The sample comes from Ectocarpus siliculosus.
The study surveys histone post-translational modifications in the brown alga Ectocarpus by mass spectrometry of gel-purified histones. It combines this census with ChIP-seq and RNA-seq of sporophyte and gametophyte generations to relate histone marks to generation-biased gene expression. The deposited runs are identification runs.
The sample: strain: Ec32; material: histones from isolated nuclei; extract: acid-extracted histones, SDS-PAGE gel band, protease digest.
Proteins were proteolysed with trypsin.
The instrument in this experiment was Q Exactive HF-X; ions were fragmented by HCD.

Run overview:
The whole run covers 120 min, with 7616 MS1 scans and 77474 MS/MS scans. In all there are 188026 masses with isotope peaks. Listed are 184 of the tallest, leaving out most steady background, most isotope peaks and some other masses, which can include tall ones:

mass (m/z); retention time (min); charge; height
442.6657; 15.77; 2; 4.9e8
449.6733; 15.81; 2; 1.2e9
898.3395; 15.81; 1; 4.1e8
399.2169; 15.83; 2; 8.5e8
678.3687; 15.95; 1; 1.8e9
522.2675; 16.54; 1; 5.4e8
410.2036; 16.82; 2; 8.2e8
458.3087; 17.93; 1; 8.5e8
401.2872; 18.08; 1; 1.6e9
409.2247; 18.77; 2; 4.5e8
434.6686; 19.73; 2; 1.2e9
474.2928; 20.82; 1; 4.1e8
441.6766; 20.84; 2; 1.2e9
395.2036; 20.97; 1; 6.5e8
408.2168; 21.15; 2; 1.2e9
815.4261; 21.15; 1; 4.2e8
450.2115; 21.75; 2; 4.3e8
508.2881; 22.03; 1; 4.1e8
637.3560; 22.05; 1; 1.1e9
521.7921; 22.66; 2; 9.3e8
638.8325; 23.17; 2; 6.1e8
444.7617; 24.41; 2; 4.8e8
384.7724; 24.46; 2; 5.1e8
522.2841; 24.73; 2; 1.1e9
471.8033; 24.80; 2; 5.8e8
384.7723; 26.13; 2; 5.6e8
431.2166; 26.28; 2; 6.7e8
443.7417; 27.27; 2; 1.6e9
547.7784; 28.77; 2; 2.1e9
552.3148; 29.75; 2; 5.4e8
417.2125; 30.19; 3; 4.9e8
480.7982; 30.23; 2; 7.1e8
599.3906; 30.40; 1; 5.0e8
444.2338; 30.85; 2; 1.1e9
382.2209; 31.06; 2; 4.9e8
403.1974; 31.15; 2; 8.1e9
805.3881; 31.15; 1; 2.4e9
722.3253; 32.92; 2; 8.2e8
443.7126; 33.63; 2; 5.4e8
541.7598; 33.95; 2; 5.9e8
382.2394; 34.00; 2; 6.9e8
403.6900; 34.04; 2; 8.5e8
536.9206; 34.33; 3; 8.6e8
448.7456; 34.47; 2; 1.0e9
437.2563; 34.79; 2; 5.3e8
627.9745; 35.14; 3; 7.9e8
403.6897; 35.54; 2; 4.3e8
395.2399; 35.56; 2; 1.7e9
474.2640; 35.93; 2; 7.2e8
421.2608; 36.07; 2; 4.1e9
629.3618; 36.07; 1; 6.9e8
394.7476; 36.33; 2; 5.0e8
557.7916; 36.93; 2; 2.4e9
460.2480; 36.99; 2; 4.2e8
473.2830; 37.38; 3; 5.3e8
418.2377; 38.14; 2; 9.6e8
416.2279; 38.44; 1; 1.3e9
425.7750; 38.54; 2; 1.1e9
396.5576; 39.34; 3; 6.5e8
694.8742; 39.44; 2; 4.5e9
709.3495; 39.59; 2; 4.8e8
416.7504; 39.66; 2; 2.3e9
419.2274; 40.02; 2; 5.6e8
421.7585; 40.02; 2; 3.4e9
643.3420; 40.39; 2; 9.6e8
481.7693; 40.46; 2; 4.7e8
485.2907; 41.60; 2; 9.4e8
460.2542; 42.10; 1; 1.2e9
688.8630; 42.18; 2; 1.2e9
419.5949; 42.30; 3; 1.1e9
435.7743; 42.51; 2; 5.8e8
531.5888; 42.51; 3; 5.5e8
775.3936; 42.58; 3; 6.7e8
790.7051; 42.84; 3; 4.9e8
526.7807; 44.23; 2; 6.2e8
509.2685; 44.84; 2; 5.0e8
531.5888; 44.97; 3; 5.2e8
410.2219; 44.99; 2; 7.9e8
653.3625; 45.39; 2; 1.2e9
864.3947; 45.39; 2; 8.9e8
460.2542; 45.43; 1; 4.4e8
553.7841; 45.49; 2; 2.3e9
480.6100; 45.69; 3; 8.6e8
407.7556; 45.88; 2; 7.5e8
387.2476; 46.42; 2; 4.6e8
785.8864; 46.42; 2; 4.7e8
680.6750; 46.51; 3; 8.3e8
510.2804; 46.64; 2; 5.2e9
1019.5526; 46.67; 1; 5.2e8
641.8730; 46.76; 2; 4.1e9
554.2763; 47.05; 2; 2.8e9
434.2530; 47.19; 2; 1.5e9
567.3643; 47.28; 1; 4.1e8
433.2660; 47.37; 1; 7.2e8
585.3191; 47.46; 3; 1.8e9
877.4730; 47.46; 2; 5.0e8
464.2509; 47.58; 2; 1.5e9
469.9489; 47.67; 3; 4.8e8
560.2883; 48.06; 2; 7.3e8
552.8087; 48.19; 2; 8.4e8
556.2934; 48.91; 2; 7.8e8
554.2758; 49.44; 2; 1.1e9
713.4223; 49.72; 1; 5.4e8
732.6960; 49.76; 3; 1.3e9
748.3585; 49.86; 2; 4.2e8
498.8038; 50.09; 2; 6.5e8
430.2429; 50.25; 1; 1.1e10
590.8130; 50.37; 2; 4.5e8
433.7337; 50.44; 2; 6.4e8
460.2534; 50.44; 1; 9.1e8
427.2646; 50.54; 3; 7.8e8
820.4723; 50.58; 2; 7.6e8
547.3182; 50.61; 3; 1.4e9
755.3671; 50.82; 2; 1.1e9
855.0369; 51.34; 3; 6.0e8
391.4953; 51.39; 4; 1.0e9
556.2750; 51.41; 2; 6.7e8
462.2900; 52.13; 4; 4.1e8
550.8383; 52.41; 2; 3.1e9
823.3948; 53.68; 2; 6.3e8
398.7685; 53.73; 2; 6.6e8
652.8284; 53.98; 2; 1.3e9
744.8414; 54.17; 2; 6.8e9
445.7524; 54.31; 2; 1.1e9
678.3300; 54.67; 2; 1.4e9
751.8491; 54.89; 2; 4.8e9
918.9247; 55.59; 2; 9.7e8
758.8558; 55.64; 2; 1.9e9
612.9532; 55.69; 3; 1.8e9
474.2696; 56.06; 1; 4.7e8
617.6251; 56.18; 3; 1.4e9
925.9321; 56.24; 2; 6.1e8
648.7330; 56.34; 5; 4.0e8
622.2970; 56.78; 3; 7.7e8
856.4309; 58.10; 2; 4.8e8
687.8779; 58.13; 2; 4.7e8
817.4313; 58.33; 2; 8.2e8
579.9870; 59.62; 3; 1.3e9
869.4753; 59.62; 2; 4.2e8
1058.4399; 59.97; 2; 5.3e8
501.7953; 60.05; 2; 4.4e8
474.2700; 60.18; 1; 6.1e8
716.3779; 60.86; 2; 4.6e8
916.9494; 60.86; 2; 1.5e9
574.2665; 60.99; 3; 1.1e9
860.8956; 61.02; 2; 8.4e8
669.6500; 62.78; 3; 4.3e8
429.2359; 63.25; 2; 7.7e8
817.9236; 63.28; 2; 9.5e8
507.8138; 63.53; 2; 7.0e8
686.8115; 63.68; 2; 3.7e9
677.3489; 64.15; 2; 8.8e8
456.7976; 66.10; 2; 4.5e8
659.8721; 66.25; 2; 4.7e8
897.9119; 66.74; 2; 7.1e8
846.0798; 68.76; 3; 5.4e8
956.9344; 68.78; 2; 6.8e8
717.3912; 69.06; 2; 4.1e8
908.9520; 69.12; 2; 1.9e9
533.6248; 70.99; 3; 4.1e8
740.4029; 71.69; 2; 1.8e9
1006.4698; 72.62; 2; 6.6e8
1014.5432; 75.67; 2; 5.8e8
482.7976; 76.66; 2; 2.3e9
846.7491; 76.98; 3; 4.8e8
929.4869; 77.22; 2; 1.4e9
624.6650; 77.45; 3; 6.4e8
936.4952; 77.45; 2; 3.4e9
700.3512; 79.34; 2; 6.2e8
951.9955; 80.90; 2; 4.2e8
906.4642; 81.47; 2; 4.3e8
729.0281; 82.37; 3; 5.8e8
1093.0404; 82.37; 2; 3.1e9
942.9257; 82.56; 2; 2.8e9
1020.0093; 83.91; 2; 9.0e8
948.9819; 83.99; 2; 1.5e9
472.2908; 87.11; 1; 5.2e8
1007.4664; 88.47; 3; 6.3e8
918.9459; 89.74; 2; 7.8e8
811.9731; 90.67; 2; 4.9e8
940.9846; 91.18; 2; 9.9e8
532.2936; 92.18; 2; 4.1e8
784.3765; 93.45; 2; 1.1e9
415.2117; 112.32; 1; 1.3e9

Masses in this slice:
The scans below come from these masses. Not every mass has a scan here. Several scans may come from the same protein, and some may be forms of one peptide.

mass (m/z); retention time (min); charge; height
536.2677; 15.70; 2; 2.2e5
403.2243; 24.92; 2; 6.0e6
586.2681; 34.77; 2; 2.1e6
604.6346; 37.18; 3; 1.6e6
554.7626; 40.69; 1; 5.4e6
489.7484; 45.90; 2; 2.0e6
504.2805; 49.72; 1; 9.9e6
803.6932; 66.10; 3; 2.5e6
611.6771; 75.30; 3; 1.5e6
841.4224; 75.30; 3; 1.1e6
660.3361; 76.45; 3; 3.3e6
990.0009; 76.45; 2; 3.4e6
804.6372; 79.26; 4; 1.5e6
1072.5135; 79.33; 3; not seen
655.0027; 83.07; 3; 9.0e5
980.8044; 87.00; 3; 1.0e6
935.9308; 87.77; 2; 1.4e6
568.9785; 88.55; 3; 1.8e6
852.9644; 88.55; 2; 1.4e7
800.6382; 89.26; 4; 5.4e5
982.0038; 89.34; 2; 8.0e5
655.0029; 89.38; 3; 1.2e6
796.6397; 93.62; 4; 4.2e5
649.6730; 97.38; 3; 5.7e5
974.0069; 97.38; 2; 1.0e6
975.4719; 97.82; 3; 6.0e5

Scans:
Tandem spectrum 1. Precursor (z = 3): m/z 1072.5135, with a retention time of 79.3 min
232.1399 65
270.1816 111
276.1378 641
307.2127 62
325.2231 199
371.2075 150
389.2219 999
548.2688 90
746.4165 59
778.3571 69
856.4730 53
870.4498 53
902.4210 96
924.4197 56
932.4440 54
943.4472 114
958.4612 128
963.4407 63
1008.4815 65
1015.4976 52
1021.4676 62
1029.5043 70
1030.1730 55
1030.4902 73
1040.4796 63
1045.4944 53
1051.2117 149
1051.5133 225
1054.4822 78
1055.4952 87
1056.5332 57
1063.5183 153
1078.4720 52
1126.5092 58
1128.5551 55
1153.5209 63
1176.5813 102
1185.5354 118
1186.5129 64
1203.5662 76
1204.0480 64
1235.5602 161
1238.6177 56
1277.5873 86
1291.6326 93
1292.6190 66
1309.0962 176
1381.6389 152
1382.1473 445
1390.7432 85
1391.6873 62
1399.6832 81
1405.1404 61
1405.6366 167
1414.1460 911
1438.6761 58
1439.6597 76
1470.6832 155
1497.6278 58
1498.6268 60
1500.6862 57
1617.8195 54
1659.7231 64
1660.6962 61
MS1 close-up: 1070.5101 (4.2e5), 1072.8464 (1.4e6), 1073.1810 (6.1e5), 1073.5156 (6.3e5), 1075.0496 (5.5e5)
Peptide: M(ox)KLPLFTNVDDLM(ox)TSWDRLETEGGSEAK
Posterior probability: 0.90
Other possibilities: -
Explained peaks: 276.1378 b2 | 325.2231 b3-64 | 371.2075 b3-18 | 389.2219 b3 | 548.2688 y6 | 746.4165 b6 | 778.3571 y8 | 963.4407 y17^2+ | 1078.4720 y19^2+ | 1176.5813 y11 | 1235.5602 y22^2+ | 1291.6326 y12 | 1309.0962 y23^2+ | 1405.1404 y25-18^2+ | 1405.6366 y25-17^2+ | 1414.1460 y25^2+ | 1470.6832 y26^2+

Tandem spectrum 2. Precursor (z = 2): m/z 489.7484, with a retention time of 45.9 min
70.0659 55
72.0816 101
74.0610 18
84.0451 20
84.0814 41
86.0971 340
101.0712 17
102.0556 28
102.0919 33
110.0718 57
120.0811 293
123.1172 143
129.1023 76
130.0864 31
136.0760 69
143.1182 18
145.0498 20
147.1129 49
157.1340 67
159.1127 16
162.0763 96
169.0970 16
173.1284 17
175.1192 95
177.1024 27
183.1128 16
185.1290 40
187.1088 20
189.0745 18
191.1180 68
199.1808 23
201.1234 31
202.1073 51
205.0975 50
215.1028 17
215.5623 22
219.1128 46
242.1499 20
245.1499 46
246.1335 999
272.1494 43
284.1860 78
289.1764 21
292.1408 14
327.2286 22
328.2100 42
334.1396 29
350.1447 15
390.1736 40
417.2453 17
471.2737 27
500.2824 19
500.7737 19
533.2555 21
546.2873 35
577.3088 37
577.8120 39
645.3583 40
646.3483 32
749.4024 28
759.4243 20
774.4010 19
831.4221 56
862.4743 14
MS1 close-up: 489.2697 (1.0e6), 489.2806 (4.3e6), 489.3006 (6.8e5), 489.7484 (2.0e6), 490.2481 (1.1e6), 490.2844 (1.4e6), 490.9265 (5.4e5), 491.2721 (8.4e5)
Peptide: FGEVELER
Posterior probability: 0.99
Other possibilities: -
Explained peaks: 72.0816 imm V | 84.0451 imm E-18 | 86.0971 imm L/I | 102.0556 imm E | 120.0811 imm F | 175.1192 y1 | 177.1024 a2 | 205.0975 b2 | 334.1396 b3 | 417.2453 y3 | 546.2873 y4 | 645.3583 y5 | 774.4010 y6 | 831.4221 y7

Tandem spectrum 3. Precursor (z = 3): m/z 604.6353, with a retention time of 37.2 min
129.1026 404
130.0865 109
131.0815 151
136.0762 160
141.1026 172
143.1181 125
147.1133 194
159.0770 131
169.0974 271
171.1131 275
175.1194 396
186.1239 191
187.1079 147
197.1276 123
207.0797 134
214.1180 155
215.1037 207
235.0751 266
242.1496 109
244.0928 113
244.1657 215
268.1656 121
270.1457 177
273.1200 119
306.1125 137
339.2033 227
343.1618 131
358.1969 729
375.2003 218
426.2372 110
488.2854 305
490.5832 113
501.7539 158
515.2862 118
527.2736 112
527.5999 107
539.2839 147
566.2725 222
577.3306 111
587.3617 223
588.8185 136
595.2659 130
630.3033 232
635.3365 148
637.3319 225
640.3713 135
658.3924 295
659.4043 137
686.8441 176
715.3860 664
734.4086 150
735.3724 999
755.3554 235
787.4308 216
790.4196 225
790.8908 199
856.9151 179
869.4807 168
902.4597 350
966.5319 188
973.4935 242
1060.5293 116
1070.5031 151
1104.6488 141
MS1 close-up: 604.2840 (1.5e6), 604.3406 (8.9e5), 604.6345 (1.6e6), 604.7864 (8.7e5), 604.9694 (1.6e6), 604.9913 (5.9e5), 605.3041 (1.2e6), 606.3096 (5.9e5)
Peptide: VDQPLQEATDPETGRR
Posterior probability: 0.99
Other possibilities: -
Explained peaks: 175.1194 y1 | 187.1079 a2 | 215.1037 b2 | 339.2033 int. QPL | 343.1618 b3 | 358.1969 y6^2+ | 490.5832 y13^3+ | 501.7539 y9^2+ | 539.2839 int. PLQEA | 566.2725 y10^2+ | 630.3033 y11^2+ | 686.8441 y12^2+ | 715.3860 y6 | 735.3724 y13^2+ | 790.8908 y14-17^2+ | 856.9151 y15^2+

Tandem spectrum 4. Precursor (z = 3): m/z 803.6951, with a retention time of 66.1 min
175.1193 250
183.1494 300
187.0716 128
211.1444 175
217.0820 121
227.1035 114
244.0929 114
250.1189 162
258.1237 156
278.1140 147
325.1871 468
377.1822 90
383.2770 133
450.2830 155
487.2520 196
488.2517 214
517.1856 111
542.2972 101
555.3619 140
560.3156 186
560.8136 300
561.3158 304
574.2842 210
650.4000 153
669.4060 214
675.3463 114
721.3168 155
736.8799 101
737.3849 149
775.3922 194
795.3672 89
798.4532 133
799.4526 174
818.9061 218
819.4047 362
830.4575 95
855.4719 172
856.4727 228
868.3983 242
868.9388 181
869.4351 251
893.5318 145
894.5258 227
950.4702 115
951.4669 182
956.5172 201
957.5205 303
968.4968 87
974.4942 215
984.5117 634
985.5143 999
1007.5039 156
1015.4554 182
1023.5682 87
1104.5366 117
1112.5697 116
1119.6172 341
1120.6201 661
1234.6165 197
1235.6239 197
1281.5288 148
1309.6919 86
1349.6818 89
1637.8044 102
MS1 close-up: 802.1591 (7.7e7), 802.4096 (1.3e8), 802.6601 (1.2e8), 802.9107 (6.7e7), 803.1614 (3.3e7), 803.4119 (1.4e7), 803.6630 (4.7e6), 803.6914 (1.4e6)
Peptide: DESGAVHVENGEGLFFM(ox)SPGDAK
Posterior probability: 0.90
Other possibilities: -
Explained peaks: 217.0820 a2 | 487.2520 y5 | 574.2842 y6 | 721.3168 y7 | 795.3672 b8 | 868.3983 y8 | 1015.4554 y9 | 1281.5288 b13
Probably mixed in: RILTANEGEPLNYVSAENDPEGSVSIFKR, charge 4, m/z 802.16; its peaks: 175.1193 y1 | 383.2770 b3 | 450.2830 y3 | 555.3619 b5 | 650.4000 y5 | 669.4060 b6 | 798.4532 b7 | 855.4719 b8 | 984.5117 b9 | 1119.6172 y10

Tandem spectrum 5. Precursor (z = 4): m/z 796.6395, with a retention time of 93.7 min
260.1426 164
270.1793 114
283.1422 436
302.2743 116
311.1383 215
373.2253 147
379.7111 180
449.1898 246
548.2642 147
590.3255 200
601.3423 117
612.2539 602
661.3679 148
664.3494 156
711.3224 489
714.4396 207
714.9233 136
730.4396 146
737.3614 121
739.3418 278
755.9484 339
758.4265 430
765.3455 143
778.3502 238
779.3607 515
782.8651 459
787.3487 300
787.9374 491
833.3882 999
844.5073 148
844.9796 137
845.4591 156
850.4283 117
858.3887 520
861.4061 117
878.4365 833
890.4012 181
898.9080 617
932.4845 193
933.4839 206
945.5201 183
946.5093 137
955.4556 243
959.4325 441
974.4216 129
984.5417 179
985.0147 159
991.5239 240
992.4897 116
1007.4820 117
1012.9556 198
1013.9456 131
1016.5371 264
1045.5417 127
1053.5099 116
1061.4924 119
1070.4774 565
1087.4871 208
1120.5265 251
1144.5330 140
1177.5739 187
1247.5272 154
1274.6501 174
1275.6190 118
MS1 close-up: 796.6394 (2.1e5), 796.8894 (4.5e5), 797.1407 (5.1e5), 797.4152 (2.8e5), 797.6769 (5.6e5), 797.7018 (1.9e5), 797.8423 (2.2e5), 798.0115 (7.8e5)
Peptide: MKLPLFTNVDDLMTSWDRLETEGGSEAK
Posterior probability: 0.90
Other possibilities: -
Explained peaks: 260.1426 b2 | 373.2253 b3 | 548.2642 y6 | 730.4396 b6 | 739.3418 y13^2+ | 778.3502 y8 | 782.8651 y14^2+ | 833.3882 y15^2+ | 890.4012 y16-17^2+ | 898.9080 y16^2+ | 945.5201 b8 | 955.4556 y17^2+ | 1012.9556 y18^2+ | 1061.4924 y19-18^2+ | 1070.4774 y19^2+ | 1274.6501 b11

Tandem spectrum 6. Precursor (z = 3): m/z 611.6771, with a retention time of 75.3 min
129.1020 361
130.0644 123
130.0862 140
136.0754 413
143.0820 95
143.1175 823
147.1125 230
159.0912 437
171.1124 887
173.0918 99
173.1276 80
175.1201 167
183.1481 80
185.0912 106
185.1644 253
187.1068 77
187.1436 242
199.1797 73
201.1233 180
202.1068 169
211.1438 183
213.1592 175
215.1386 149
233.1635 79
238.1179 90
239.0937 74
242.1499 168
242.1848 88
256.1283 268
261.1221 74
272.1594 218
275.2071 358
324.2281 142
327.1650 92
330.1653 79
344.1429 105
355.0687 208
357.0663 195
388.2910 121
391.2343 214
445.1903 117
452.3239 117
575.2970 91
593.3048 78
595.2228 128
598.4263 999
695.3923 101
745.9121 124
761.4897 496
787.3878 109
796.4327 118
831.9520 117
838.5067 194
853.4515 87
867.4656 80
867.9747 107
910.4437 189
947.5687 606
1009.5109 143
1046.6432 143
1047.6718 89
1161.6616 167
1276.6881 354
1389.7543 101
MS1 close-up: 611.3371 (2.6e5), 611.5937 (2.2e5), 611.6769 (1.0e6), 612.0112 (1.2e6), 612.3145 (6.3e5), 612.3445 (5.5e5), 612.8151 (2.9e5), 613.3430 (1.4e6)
Peptide: VAATTLDDVWYPLIKK
Posterior probability: 0.99
Other possibilities: -
Explained peaks: 129.1020 y1-18 | 130.0862 y1-17 | 136.0754 imm Y | 143.0820 int. AA | 143.1175 a2 | 147.1125 y1 | 159.0912 imm W | 171.1124 b2 | 173.0918 int. AT | 183.1481 int. PL-28 | 187.1436 int. TL-28 | 211.1438 int. PL | 215.1386 int. TL | 242.1499 b3 | 242.1848 int. IK | 261.1221 int. YP | 275.2071 y2 | 324.2281 int. PLI | 330.1653 int. TLD | 344.1429 int. LDD | 388.2910 y3 | 445.1903 int. TLDD | 452.3239 int. PLIK | 598.4263 y5 | 695.3923 y11^2+ | 745.9121 y12^2+ | 761.4897 y6 | 787.3878 b8 | 796.4327 y13^2+ | 831.9520 y14^2+ | 867.4656 y15^2+ | 867.9747 y15^2+ M+1 | 947.5687 y7 | 1046.6432 y8 | 1161.6616 y9 | 1276.6881 y10

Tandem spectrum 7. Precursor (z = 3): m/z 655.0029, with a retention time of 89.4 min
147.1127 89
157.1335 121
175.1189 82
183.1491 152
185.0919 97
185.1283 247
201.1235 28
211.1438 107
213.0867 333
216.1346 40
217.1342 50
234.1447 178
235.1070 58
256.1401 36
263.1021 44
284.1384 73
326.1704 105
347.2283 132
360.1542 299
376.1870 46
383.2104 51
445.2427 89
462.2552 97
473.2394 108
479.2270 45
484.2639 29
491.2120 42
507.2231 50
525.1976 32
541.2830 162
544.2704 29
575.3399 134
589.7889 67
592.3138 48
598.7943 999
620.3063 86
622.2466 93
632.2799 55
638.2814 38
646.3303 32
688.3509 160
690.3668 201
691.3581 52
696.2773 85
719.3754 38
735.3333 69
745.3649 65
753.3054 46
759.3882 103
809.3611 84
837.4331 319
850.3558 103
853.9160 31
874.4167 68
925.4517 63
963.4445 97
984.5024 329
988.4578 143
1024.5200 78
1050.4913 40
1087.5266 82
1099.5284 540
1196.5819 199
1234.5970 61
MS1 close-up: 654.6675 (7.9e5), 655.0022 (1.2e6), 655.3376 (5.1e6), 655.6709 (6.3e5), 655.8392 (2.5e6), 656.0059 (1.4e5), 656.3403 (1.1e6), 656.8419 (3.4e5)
Peptide: LAAPFDLFVNDAFGTAHR isolated at M+1
Posterior probability: 0.90
Other possibilities: -
Explained peaks: 157.1335 a2 | 175.1189 y1 | 185.1283 b2 | 383.2104 y3 | 484.2639 y4 | 541.2830 y5 | 544.2704 y10^2+ | 688.3509 y6 | 759.3882 y7 | 853.9160 y15^2+ | 874.4167 y8 | 988.4578 y9 | 1087.5266 y10 | 1234.5970 y11

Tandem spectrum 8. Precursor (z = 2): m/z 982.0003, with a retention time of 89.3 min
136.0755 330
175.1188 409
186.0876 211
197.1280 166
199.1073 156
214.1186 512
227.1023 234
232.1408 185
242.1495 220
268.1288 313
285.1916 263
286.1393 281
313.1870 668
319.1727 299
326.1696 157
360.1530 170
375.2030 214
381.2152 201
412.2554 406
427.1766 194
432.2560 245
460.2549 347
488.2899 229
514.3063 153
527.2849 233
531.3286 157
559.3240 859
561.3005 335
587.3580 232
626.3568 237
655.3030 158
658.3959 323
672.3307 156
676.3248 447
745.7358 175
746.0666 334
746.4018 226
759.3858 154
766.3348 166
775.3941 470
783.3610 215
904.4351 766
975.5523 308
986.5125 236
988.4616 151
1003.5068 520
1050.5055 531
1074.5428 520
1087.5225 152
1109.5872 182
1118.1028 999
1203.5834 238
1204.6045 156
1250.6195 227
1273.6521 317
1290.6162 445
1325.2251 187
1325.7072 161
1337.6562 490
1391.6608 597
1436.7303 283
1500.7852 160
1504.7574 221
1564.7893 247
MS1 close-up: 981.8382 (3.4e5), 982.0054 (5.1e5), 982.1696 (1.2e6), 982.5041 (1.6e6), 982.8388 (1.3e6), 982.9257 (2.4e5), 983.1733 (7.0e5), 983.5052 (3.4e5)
Peptide: SPTIQVSSIGAIIDM(ox)MQR
Posterior probability: 0.55
Other possibilities: SPTIQVSSIGAIIDMM(ox)QR (prob. 0.30)
Explained peaks (first sequence): 175.1188 y1 | 242.1495 int. IGA | 268.1288 b3-18 | 286.1393 b3 | 381.2152 b4-18 | 527.2849 b5 | 626.3568 b6 | 904.4351 y7-18 | 986.5125 y9-64 | 1050.5055 y9 | 1250.6195 y11 | 1273.6521 y12-64 | 1337.6562 y12 | 1436.7303 y13 | 1500.7852 y14-64 | 1564.7893 y14

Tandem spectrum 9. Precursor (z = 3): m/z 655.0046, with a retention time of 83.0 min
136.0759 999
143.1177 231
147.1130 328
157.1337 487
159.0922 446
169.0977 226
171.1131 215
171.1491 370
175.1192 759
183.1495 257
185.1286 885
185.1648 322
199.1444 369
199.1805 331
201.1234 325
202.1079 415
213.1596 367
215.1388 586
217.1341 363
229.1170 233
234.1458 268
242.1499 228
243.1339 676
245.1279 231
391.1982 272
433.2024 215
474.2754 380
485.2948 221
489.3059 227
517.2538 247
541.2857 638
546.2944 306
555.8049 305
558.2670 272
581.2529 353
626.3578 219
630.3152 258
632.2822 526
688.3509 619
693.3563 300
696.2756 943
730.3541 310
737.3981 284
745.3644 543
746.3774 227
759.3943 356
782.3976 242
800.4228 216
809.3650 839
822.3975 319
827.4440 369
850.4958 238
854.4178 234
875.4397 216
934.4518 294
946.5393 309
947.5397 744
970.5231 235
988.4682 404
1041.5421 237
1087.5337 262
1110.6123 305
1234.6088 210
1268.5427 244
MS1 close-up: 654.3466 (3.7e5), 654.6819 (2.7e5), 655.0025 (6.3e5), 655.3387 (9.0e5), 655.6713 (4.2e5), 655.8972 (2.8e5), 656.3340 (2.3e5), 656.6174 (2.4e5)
Peptide: SPTIQVSSIGAIIDMM(ox)QR
Posterior probability: 0.45
Other possibilities: SPTIQVSSIGAIIDM(ox)MQR (prob. 0.40)
Explained peaks (first sequence): 175.1192 y1 | 517.2538 y9-17^2+ | 581.2529 y4 | 626.3578 b6 | 632.2822 y5-64 | 696.2756 y5 | 745.3644 y6-64 | 782.3976 b8-18 | 800.4228 b8 | 809.3650 y6 | 970.5231 b10 | 1041.5421 b11

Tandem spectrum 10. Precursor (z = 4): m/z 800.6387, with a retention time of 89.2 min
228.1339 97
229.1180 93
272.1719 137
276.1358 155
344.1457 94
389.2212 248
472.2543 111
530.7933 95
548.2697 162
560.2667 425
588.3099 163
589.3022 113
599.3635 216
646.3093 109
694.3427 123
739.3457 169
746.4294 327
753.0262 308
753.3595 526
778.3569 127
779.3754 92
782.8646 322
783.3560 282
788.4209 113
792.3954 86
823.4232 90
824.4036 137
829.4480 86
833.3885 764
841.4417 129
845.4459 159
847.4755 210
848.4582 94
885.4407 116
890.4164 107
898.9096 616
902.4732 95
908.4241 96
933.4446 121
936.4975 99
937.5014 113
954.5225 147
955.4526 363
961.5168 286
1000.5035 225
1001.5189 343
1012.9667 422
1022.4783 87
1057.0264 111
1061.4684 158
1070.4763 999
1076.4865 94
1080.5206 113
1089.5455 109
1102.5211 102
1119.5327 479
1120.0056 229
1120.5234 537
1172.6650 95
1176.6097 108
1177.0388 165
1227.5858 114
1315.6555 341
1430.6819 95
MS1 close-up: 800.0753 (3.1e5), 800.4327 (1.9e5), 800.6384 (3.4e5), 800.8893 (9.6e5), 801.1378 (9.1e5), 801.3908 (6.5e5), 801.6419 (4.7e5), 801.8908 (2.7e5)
Compared with scan 1, the neutral mass is about 15.99 Da lighter. Shared peaks include that scan's b2, b3, b6, y6 and y8. Shifted by that mass, divided by the ion's charge: that scan's y17^2+ to 955.4526, y19^2+ to 1070.4763.
Peptide: M(ox)KLPLFTNVDDLMTSWDRLETEGGSEAK
Posterior probability: 0.99
Other possibilities: -
Explained peaks: 229.1180 int. DL | 276.1358 b2 | 344.1457 int. DDL | 389.2212 b3 | 472.2543 b8-18^2+ | 530.7933 b9^2+ | 548.2697 y6 | 588.3099 b10^2+ | 599.3635 b5 | 646.3093 y12^2+ | 739.3457 y13^2+ | 746.4294 b6 | 778.3569 y8 | 782.8646 y14^2+ | 833.3885 y15^2+ | 847.4755 b7 | 898.9096 y16^2+ | 955.4526 y17^2+ | 961.5168 b8 | 1012.9667 y18^2+ | 1061.4684 y19-18^2+ | 1070.4763 y19^2+ | 1120.0056 y20^2+ | 1177.0388 y21^2+

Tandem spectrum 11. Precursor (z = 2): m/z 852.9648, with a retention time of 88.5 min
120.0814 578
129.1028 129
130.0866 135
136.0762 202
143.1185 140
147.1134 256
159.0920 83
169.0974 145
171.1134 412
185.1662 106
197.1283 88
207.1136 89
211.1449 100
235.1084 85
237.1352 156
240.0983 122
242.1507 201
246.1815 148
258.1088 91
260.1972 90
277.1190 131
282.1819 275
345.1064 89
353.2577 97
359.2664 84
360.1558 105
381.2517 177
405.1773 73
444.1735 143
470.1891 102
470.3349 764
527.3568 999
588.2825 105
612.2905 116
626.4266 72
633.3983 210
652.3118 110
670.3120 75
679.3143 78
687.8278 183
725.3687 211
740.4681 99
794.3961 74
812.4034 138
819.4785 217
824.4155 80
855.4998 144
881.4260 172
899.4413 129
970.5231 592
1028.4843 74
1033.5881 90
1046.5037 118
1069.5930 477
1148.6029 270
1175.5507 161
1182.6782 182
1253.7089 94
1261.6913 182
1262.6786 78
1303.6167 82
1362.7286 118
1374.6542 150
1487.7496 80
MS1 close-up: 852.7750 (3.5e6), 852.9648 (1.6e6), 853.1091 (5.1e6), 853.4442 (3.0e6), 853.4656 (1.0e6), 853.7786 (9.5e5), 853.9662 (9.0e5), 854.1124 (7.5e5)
Compared with scan 6, the neutral mass is about 128.09 Da lighter. The peaks in common include scan 6's b2, b3 and y1. Moved by the same mass: scan 6's y3 to 260.1972 (y2 here), y5 to 470.3349 (y4 here), y6 to 633.3983 (y5 here), y7 to 819.4785 (y6 here), y10 to 1148.6029 (y9 here).
Peptide: VAATTLDDVWYPLIK
Posterior probability: 0.99
Other possibilities: -
Explained peaks: 129.1028 y1-18 | 130.0866 y1-17 | 136.0762 imm Y | 143.1185 a2 | 147.1134 y1 | 159.0920 imm W | 171.1134 b2 | 242.1507 b3 | 260.1972 y2 | 470.3349 y4 | 633.3983 y5 | 819.4785 y6 | 1148.6029 y9 | 1261.6913 y10 | 1362.7286 y11
Probably mixed in: VHGFGNLSSFEQALVDDNVPALVK, charge 3, m/z 852.77; its peaks: 237.1352 b2 | 246.1815 y2 | 359.2664 y3 | 527.3568 y5 | 612.2905 b6 | 626.4266 y6 | 740.4681 y7 | 812.4034 b8 | 855.4998 y8 | 899.4413 b9 | 970.5231 y9 | 1046.5037 b10 | 1069.5930 y10 | 1175.5507 b11 | 1182.6782 y11 | 1253.7089 y12 | 1303.6167 b12 | 1374.6542 b13

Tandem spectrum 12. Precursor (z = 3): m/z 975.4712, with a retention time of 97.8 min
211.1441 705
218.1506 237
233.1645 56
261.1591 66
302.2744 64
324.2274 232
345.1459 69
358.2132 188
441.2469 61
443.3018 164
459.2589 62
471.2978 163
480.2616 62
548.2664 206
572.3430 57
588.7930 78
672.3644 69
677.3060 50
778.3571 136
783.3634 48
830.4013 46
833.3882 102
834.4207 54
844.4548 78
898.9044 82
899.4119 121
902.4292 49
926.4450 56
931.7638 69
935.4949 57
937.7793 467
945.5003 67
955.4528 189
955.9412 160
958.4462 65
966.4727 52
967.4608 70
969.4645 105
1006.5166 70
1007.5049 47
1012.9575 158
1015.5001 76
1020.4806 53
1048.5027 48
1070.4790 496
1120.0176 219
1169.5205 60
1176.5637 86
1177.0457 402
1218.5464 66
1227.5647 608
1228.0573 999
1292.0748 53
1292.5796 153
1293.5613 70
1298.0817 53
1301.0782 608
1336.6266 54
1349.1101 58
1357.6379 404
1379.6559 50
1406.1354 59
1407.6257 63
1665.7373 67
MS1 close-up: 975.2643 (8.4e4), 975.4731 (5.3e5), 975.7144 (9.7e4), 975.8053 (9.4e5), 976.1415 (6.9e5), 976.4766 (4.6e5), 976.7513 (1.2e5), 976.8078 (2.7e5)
Against scan 5, the neutral mass is about 259.14 Da lighter. Recurring here: that scan's y6, y8, y15^2+, y16^2+, y17^2+, y18^2+ and y19^2+. Shifted by that mass: that scan's b6 to 471.2978 (b4 here), b11 to 1015.5001 (b9 here).
Peptide: LPLFTNVDDLMTSWDRLETEGGSEAK
Posterior probability: 0.99
Other possibilities: -
Explained peaks: 211.1441 b2 | 218.1506 y2 | 233.1645 int. LF-28 | 261.1591 int. LF | 324.2274 b3 | 358.2132 int. PLF | 443.3018 a4 | 459.2589 int. PLFT | 471.2978 b4 | 548.2664 y6 | 572.3430 b5 | 588.7930 y11^2+ | 677.3060 y7 | 778.3571 y8 | 833.3882 y15^2+ | 898.9044 y16^2+ | 899.4119 y16^2+ M+1 | 937.7793 y25^3+ | 955.4528 y17^2+ | 969.4645 parent-18^3+ | 1012.9575 y18^2+ | 1015.5001 b9 | 1020.4806 y10 | 1070.4790 y19^2+ | 1120.0176 y20^2+ | 1176.5637 y11 | 1177.0457 y21^2+ | 1218.5464 y22-18^2+ | 1227.5647 y22^2+ | 1228.0573 y22^2+ M+1 | 1292.0748 y23-18^2+ | 1292.5796 y23-17^2+ | 1301.0782 y23^2+ | 1349.1101 y24-17^2+ | 1357.6379 y24^2+ | 1406.1354 y25^2+

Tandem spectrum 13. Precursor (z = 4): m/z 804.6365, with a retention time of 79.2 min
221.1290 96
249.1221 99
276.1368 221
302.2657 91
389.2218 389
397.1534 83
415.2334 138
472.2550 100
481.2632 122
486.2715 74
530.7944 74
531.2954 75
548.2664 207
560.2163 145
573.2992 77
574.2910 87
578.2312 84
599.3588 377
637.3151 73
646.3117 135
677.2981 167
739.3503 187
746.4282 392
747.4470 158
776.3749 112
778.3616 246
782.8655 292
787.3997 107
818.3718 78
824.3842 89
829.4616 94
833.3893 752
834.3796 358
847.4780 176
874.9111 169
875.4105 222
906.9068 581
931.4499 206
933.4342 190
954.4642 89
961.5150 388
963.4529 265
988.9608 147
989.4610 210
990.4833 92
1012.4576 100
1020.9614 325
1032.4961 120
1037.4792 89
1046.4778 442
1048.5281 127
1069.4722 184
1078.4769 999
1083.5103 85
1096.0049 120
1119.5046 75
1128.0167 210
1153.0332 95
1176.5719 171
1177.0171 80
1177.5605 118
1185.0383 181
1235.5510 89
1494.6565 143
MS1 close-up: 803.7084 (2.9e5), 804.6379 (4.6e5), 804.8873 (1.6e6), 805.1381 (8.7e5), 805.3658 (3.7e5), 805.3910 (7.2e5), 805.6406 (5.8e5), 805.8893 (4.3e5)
The same neutral mass as scan 1, at another charge and at about the same time. Recurring here: that scan's b3, b6, y6, y8, y11, y17^2+, y19^2+ and y22^2+.
Peptide: M(ox)KLPLFTNVDDLM(ox)TSWDRLETEGGSEAK
Posterior probability: 0.99
Other possibilities: -
Explained peaks: 221.1290 int. FT-28 | 249.1221 int. FT | 276.1368 b2 | 389.2218 b3 | 415.2334 b7-18^2+ | 472.2550 b8-18^2+ | 481.2632 b8^2+ | 486.2715 b4 | 530.7944 b9^2+ | 531.2954 b9^2+ M+1 | 548.2664 y6 | 573.2992 int. PLFTN | 599.3588 b5 | 637.3151 b11-17^2+ | 646.3117 y12^2+ | 677.2981 y7 | 739.3503 y13^2+ | 746.4282 b6 | 778.3616 y8 | 782.8655 y14^2+ | 824.3842 y15-18^2+ | 829.4616 b7-18 | 833.3893 y15^2+ | 847.4780 b7 | 874.9111 y16-64^2+ | 875.4105 y16-64^2+ M+1 | 906.9068 y16^2+ | 931.4499 y17-64^2+ | 954.4642 b16-17^2+ | 961.5150 b8 | 963.4529 y17^2+ | 988.9608 y18-64^2+ | 989.4610 y18-64^2+ M+1 | 1012.4576 y18-17^2+ | 1020.9614 y18^2+ | 1046.4778 y19-64^2+ | 1069.4722 y19-18^2+ | 1078.4769 y19^2+ | 1096.0049 y20-64^2+ | 1119.5046 y20-17^2+ | 1128.0167 y20^2+ | 1153.0332 y21-64^2+ | 1176.5719 y11 | 1185.0383 y21^2+ | 1235.5510 y22^2+

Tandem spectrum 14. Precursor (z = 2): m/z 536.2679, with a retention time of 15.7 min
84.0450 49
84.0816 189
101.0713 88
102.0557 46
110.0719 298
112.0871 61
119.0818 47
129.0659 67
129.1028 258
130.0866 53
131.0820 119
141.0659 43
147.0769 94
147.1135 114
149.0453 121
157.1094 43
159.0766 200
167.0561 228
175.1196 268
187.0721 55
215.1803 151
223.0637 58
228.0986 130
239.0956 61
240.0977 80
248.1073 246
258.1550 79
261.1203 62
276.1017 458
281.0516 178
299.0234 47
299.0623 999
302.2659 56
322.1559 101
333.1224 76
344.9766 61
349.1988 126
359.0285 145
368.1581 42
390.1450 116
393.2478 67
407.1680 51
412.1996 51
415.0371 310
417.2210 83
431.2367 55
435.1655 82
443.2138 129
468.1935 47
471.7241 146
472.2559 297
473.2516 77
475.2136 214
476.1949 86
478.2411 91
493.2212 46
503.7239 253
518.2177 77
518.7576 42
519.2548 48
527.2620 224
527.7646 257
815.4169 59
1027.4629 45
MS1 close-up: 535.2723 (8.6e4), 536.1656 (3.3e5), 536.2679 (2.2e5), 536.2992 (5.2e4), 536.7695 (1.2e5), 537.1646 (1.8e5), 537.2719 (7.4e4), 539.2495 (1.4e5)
Peptide: QQQQQQQR
Posterior probability: 0.90
Other possibilities: -
Explained peaks: 84.0450 imm Q-17 | 101.0713 a1 | 112.0871 imm R-17 | 157.1094 y1-18 | 175.1196 y1 | 240.0977 b2-17 | 368.1581 b3-17 | 431.2367 y3 | 527.2620 parent-18^2+ | 527.7646 parent-17^2+ | 815.4169 y6

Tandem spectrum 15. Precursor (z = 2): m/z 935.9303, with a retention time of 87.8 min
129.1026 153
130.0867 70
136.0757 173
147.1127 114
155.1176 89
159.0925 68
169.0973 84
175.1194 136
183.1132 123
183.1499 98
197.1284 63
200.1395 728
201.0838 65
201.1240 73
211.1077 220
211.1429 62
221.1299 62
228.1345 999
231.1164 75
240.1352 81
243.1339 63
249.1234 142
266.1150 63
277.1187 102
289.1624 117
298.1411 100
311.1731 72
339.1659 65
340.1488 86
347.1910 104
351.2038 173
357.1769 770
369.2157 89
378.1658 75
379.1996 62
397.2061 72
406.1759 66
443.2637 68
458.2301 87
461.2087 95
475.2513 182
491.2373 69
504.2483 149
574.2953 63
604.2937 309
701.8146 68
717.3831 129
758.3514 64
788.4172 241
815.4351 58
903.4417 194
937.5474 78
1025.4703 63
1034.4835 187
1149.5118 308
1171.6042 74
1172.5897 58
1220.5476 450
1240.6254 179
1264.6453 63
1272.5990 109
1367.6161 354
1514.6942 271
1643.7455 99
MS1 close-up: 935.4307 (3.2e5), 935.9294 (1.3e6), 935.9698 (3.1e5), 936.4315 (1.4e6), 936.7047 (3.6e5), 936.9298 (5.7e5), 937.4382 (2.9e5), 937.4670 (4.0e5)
Peptide: NLEFFADMDAIEQAEK
Posterior probability: 0.99
Other possibilities: -
Explained peaks: 129.1026 y1-18 | 130.0867 y1-17 | 147.1127 y1 | 200.1395 a2 | 211.1077 b2-17 | 228.1345 b2 | 243.1339 int. LE | 249.1234 int. EF-28 | 277.1187 int. EF | 339.1659 b3-18 | 340.1488 b3-17 | 347.1910 y3 | 357.1769 b3 | 458.2301 y4-17 | 475.2513 y4 | 504.2483 b4 | 604.2937 y5 | 717.3831 y6 | 788.4172 y7 | 903.4417 y8 | 1034.4835 y9 | 1149.5118 y10 | 1220.5476 y11 | 1367.6161 y12 | 1514.6942 y13

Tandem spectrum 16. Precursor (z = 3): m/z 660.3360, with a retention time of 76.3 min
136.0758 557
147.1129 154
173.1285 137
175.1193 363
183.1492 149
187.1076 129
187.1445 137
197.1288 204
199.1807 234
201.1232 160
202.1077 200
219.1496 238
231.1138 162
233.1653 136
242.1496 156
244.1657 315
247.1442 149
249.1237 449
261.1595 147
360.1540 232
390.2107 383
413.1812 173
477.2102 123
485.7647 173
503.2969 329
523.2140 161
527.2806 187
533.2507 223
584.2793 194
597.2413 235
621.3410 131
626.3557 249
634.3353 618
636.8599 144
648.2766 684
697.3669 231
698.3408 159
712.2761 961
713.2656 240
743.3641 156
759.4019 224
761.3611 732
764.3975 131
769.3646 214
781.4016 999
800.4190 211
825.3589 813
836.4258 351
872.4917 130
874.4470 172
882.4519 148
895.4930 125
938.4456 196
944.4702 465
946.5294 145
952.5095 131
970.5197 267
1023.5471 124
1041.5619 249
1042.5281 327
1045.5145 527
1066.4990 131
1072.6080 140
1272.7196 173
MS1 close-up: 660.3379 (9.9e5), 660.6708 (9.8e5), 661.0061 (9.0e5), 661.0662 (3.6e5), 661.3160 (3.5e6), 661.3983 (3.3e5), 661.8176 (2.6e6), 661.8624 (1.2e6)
Peptide: SPTIQVSSIGAIIDM(ox)M(ox)QR
Posterior probability: 0.99
Other possibilities: -
Explained peaks: 175.1193 y1 | 242.1496 int. IGA | 413.1812 y6^2+ | 527.2806 b5 | 533.2507 y4-64 | 597.2413 y4 | 626.3557 b6 | 648.2766 y5-64 | 712.2761 y5 | 761.3611 y6-64 | 800.4190 b8 | 825.3589 y6 | 874.4470 y7-64 | 895.4930 b9-18 | 938.4456 y7 | 952.5095 b10-18 | 970.5197 b10 | 1023.5471 b11-18 | 1041.5619 b11 | 1066.4990 y9
Probably mixed in: EFTYFMLGASR, charge 2, m/z 661.32; its peaks: 390.2107 y4 | 503.2969 y5 | 634.3353 y6 | 781.4016 y7 | 944.4702 y8 | 1045.5145 y9

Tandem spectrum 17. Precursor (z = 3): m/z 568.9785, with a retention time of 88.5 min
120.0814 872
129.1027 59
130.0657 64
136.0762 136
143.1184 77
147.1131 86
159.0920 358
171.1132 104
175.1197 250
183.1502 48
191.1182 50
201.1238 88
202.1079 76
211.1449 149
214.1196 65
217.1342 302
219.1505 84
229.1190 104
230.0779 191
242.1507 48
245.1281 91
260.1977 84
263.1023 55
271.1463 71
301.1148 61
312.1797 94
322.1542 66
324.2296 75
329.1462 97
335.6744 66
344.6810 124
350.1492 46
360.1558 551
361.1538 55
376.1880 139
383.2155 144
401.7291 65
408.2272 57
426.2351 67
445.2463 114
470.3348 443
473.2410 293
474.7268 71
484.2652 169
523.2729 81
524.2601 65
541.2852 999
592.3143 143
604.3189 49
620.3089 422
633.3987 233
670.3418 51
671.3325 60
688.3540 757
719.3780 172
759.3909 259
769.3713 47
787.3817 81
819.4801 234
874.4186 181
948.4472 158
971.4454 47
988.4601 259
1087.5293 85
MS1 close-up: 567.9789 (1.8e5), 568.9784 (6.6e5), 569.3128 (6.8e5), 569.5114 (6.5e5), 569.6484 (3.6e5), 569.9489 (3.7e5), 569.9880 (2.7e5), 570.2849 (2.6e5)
Same neutral mass as scan 11, in a different charge state and at about the same time. The peaks in common include scan 11's b2, b3, y1, y2, y4, y5 and y6.
Peptide: VAATTLDDVWYPLIK
Posterior probability: 0.99
Other possibilities: -
Explained peaks: 129.1027 y1-18 | 136.0762 imm Y | 143.1184 a2 | 147.1131 y1 | 159.0920 imm W | 171.1132 b2 | 242.1507 b3 | 260.1977 y2 | 324.2296 int. PLI | 401.7291 y6-17^2+ | 426.2351 b5-18 | 470.3348 y4 | 633.3987 y5 | 759.3909 a8 | 769.3713 b8-18 | 787.3817 b8 | 819.4801 y6

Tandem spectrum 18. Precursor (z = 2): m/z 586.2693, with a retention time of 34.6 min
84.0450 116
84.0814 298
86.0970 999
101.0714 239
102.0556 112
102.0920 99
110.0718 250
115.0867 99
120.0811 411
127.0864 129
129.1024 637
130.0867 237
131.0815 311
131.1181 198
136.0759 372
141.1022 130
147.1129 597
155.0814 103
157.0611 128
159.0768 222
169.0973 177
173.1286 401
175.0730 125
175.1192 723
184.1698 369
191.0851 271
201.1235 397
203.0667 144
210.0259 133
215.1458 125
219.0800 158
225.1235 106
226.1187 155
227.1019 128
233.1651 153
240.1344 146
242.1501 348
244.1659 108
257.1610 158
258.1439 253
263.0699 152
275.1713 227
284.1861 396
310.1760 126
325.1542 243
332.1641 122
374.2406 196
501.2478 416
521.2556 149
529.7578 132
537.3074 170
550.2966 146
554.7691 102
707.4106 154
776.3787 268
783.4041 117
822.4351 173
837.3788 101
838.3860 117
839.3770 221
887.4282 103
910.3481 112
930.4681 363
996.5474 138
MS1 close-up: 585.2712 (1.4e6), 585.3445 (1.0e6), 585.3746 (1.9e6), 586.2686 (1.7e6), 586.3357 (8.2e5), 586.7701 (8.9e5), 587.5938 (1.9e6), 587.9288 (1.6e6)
Peptide: SDM(ox)DGLYVQK
Posterior probability: 0.99
Other possibilities: -
Explained peaks: 84.0450 imm Q-17 | 84.0814 imm K-17 | 86.0970 imm L/I | 101.0714 imm Q | 129.1024 y1-18 | 130.0867 y1-17 | 136.0759 imm Y | 147.1129 y1 | 175.0730 a2 | 203.0667 b2 | 257.1610 y2-18 | 258.1439 y2-17 | 275.1713 y2 | 374.2406 y3 | 537.3074 y4 | 707.4106 y6 | 822.4351 y7

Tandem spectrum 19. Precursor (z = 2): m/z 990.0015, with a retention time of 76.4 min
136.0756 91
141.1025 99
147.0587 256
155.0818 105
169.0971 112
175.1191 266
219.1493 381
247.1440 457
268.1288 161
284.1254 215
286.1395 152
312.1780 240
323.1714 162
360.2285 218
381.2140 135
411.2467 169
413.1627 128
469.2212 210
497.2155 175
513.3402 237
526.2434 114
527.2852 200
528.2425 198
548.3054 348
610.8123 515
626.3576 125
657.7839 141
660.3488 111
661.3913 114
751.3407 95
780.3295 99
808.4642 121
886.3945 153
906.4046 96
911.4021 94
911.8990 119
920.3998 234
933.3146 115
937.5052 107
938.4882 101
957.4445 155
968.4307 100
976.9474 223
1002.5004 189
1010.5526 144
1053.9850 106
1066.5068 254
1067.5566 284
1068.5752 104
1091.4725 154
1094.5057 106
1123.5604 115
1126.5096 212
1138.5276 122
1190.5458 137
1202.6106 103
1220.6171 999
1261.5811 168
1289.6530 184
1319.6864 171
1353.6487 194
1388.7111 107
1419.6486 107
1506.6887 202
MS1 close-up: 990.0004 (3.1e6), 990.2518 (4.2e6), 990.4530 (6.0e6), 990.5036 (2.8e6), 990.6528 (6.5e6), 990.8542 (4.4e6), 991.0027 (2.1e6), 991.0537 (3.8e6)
The same neutral mass as scan 16, at another charge and at about the same time. Recurring here: scan 16's b5, b6, y1 and y9.
Peptide: SPTIQVSSIGAIIDM(ox)M(ox)QR
Posterior probability: 0.90
Other possibilities: -
Explained peaks: 175.1191 y1 | 268.1288 b3-18 | 286.1395 b3 | 381.2140 b4-18 | 527.2852 b5 | 626.3576 b6 | 1002.5004 y9-64 | 1066.5068 y9 | 1289.6530 y12-64 | 1353.6487 y12

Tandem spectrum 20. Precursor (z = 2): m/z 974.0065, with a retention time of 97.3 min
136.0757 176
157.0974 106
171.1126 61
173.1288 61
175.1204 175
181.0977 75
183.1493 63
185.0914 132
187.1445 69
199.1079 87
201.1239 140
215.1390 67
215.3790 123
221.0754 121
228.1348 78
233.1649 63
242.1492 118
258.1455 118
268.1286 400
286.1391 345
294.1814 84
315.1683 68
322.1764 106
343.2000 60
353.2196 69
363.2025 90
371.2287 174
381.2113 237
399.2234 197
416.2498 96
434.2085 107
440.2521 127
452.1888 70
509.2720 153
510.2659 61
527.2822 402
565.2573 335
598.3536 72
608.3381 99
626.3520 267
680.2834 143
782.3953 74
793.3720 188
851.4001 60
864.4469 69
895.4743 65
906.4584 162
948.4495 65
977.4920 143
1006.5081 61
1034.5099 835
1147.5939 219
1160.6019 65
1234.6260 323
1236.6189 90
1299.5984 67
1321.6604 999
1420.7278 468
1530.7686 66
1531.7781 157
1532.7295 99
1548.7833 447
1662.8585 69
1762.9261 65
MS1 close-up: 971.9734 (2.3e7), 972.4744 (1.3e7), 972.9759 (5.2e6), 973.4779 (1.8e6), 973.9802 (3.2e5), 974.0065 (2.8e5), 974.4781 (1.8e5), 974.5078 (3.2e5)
Against scan 16, this peptide measures about 31.99 Da lighter. Shared peaks include that scan's b5, b6 and y1. Moved by the same mass: that scan's y4 to 565.2573, y5 to 680.2834, y6 to 793.3720, y7 to 906.4584, y9 to 1034.5099.
Peptide: SPTIQVSSIGAIIDMMQR
Posterior probability: 0.99
Other possibilities: -
Explained peaks: 157.0974 a2 | 171.1126 int. IG | 173.1288 int. SI-28 | 175.1204 y1 | 181.0977 int. PT-18 | 185.0914 b2 | 187.1445 int. TI-28 | 199.1079 int. PT | 201.1239 int. SI | 215.1390 int. TI | 228.1348 int. QV | 242.1492 int. IQ | 258.1455 a3 | 268.1286 b3-18 | 286.1391 b3 | 315.1683 int. QVS | 343.2000 int. TIQ | 371.2287 a4 | 381.2113 b4-18 | 399.2234 b4 | 440.2521 int. PTIQ | 509.2720 b5-18 | 527.2822 b5 | 565.2573 y4 | 598.3536 a6 | 608.3381 b6-18 | 626.3520 b6 | 680.2834 y5 | 782.3953 b8-18 | 793.3720 y6 | 906.4584 y7 | 977.4920 y8 | 1034.5099 y9 | 1147.5939 y10 | 1234.6260 y11 | 1321.6604 y12 | 1420.7278 y13 | 1530.7686 y14-18 | 1548.7833 y14 | 1762.9261 y16

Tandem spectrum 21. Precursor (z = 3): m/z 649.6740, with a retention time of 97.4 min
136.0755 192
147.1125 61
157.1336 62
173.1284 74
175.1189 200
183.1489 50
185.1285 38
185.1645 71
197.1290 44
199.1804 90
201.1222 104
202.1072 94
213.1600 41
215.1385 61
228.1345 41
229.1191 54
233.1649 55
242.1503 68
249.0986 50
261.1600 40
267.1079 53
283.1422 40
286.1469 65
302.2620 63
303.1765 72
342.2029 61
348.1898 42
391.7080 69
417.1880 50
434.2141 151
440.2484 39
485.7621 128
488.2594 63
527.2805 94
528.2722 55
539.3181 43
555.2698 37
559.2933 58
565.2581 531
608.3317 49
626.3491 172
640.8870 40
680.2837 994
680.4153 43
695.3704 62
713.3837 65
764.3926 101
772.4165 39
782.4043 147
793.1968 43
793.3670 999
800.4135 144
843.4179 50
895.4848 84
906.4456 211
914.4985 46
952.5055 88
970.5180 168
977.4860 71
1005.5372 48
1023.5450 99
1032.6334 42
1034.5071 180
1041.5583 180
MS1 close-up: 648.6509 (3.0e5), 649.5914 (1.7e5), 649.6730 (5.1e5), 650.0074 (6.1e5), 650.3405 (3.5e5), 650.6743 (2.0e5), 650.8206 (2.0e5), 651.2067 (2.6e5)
The same neutral mass as scan 20, in a different charge state and at about the same time. Shared peaks include that scan's b6, y1, y4, y5, y6, y7, y8 and y9.
Peptide: SPTIQVSSIGAIIDMMQR
Posterior probability: 0.98
Other possibilities: -
Explained peaks: 157.1336 int. AI-28 | 173.1284 int. SI-28 | 175.1189 y1 | 185.1285 int. AI | 197.1290 int. TI-18 | 201.1222 int. SI | 215.1385 int. TI | 228.1345 int. QV | 229.1191 int. ID | 242.1503 int. IQ | 286.1469 y2-17 | 303.1765 y2 | 342.2029 int. IID | 417.1880 y3-17 | 434.2141 y3 | 440.2484 int. PTIQ | 527.2805 b5 | 539.3181 int. PTIQV | 565.2581 y4 | 608.3317 b6-18 | 626.3491 b6 | 680.2837 y5 | 695.3704 b7-18 | 713.3837 b7 | 772.4165 a8 | 782.4043 b8-18 | 793.3670 y6 | 800.4135 b8 | 895.4848 b9-18 | 906.4456 y7 | 952.5055 b10-18 | 970.5180 b10 | 977.4860 y8 | 1023.5450 b11-18 | 1034.5071 y9 | 1041.5583 b11

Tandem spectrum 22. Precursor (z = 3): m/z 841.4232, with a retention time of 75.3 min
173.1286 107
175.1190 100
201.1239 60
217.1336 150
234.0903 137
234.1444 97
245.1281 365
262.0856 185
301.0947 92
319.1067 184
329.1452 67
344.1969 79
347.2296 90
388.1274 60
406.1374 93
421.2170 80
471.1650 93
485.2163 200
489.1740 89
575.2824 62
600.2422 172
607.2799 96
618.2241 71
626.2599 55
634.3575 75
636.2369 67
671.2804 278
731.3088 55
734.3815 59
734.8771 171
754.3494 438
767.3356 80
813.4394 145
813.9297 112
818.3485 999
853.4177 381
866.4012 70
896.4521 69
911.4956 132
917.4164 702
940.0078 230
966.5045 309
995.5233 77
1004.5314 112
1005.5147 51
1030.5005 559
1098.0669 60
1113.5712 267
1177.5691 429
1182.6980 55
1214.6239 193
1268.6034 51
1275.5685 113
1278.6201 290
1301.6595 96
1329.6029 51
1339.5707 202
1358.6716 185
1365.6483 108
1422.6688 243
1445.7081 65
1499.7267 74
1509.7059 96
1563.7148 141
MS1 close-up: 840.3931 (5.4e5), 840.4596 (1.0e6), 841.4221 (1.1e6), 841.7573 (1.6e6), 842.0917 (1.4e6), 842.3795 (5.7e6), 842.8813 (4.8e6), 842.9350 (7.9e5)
Peptide: VGGDGEEGPVGAWESSHVVQVVLSK
Posterior probability: 0.90
Other possibilities: -
Explained peaks: 234.1444 y2 | 329.1452 b4 | 347.2296 y3 | 813.4394 y15^2+ | 911.4956 y17^2+ | 940.0078 y18^2+ | 995.5233 y19-18^2+ | 1004.5314 y19^2+ | 1182.6980 y11

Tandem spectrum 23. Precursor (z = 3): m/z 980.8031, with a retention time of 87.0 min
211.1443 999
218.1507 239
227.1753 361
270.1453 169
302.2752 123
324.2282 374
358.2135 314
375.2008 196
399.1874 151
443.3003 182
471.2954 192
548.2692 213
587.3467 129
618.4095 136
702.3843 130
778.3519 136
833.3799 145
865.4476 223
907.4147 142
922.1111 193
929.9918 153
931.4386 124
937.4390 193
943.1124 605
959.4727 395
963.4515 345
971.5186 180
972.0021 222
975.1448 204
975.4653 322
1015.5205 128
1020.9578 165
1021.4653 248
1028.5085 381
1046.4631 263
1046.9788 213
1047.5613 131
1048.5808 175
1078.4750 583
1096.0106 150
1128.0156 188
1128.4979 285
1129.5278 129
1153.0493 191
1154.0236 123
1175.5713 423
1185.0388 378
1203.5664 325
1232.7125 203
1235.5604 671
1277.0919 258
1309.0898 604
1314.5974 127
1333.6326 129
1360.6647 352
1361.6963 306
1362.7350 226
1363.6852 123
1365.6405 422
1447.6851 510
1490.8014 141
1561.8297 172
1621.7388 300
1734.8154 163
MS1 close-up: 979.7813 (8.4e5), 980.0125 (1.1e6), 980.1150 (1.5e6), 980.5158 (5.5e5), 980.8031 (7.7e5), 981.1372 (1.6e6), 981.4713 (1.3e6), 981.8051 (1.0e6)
Relative to scan 12, this peptide measures about 16.00 Da heavier. The peaks in common include scan 12's b2, b3, b4, b9, y2, y6, y8 and y15^2+. Moved by the same mass, divided by the ion's charge: scan 12's y17^2+ to 963.4515, y18^2+ to 1020.9578, y19^2+ to 1078.4750, y20^2+ to 1128.0156, y21^2+ to 1185.0388.
Peptide: LPLFTNVDDLM(ox)TSWDRLETEGGSEAK
Posterior probability: 0.99
Other possibilities: -
Explained peaks: 211.1443 b2 | 218.1507 y2 | 324.2282 b3 | 358.2135 int. PLF | 443.3003 a4 | 471.2954 b4 | 548.2692 y6 | 778.3519 y8 | 833.3799 y15^2+ | 907.4147 y9 | 943.1124 y25^3+ | 959.4727 parent-64^3+ | 963.4515 y17^2+ | 975.1448 parent-17^3+ | 1015.5205 b9 | 1020.9578 y18^2+ | 1021.4653 y18^2+ M+1 | 1078.4750 y19^2+ | 1096.0106 y20-64^2+ | 1128.0156 y20^2+ | 1185.0388 y21^2+ | 1203.5664 y22-64^2+ | 1235.5604 y22^2+ | 1277.0919 y23-64^2+ | 1309.0898 y23^2+ | 1333.6326 y24-64^2+ | 1365.6405 y24^2+

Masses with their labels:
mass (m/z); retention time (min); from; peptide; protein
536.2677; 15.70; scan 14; QQQQQQQR; E3 UFM1-protein ligase 1-like N-terminal domain-containing protein (D7G9I2)
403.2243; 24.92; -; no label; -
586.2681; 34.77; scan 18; SDM(ox)DGLYVQK; F-actin-capping protein subunit beta (D7FYI6)
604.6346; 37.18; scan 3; VDQPLQEATDPETGRR; F-actin-capping protein subunit beta (D7FYI6)
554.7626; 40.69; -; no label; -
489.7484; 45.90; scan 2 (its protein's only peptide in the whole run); FGEVELER; Kinesin (Subfamily) (D7FUD3) (rests on one peptide)
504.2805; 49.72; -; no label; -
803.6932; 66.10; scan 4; DESGAVHVENGEGLFFM(ox)SPGDAK; E3 UFM1-protein ligase 1-like N-terminal domain-containing protein (D7G9I2)
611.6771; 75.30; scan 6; VAATTLDDVWYPLIKK; E3 UFM1-protein ligase 1-like N-terminal domain-containing protein (D7G9I2)
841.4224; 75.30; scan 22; VGGDGEEGPVGAWESSHVVQVVLSK; F-actin-capping protein subunit beta (D7FYI6)
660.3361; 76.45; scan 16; SPTIQVSSIGAIIDM(ox)M(ox)QR; E3 UFM1-protein ligase 1-like N-terminal domain-containing protein (D7G9I2)
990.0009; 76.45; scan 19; SPTIQVSSIGAIIDM(ox)M(ox)QR; E3 UFM1-protein ligase 1-like N-terminal domain-containing protein (D7G9I2)
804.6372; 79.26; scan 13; M(ox)KLPLFTNVDDLM(ox)TSWDRLETEGGSEAK; E3 UFM1-protein ligase 1-like N-terminal domain-containing protein (D7G9I2)
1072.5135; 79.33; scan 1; M(ox)KLPLFTNVDDLM(ox)TSWDRLETEGGSEAK; E3 UFM1-protein ligase 1-like N-terminal domain-containing protein (D7G9I2)
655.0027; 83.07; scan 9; SPTIQVSSIGAIIDMM(ox)QR (site uncertain); E3 UFM1-protein ligase 1-like N-terminal domain-containing protein (D7G9I2)
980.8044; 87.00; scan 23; LPLFTNVDDLM(ox)TSWDRLETEGGSEAK; E3 UFM1-protein ligase 1-like N-terminal domain-containing protein (D7G9I2)
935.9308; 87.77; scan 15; NLEFFADMDAIEQAEK; E3 UFM1-protein ligase 1-like N-terminal domain-containing protein (D7G9I2)
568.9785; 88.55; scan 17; VAATTLDDVWYPLIK; E3 UFM1-protein ligase 1-like N-terminal domain-containing protein (D7G9I2)
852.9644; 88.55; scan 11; VAATTLDDVWYPLIK; E3 UFM1-protein ligase 1-like N-terminal domain-containing protein (D7G9I2)
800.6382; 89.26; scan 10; M(ox)KLPLFTNVDDLMTSWDRLETEGGSEAK; E3 UFM1-protein ligase 1-like N-terminal domain-containing protein (D7G9I2)
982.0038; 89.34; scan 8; SPTIQVSSIGAIIDM(ox)MQR (site uncertain); E3 UFM1-protein ligase 1-like N-terminal domain-containing protein (D7G9I2)
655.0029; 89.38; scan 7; LAAPFDLFVNDAFGTAHR isolated at M+1; Phosphoglycerate kinase (D8LFP9)
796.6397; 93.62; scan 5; MKLPLFTNVDDLMTSWDRLETEGGSEAK; E3 UFM1-protein ligase 1-like N-terminal domain-containing protein (D7G9I2)
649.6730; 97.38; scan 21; SPTIQVSSIGAIIDMMQR; E3 UFM1-protein ligase 1-like N-terminal domain-containing protein (D7G9I2)
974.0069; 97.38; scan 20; SPTIQVSSIGAIIDMMQR; E3 UFM1-protein ligase 1-like N-terminal domain-containing protein (D7G9I2)
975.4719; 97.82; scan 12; LPLFTNVDDLMTSWDRLETEGGSEAK; E3 UFM1-protein ligase 1-like N-terminal domain-containing protein (D7G9I2)

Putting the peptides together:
- Scans 1, 4, 5, 6, 8, 9, 10, 11, 12, 13, 14, 15, 16, 17, 19, 20, 21 and 23: 8 peptides of E3 UFM1-protein ligase 1-like N-terminal domain-containing protein (Esi_0098_0081, D7G9I2). These scans cover residues 493-500, 891-913, 927-942, 1008-1053 and 1060-1075 of its 1077 residues.
- Scans 3, 18 and 22: 3 peptides of F-actin-capping protein subunit beta (Esi_0345_0014, D7FYI6). These scans cover residues 45-60, 152-176 and 243-252 of its 308 residues.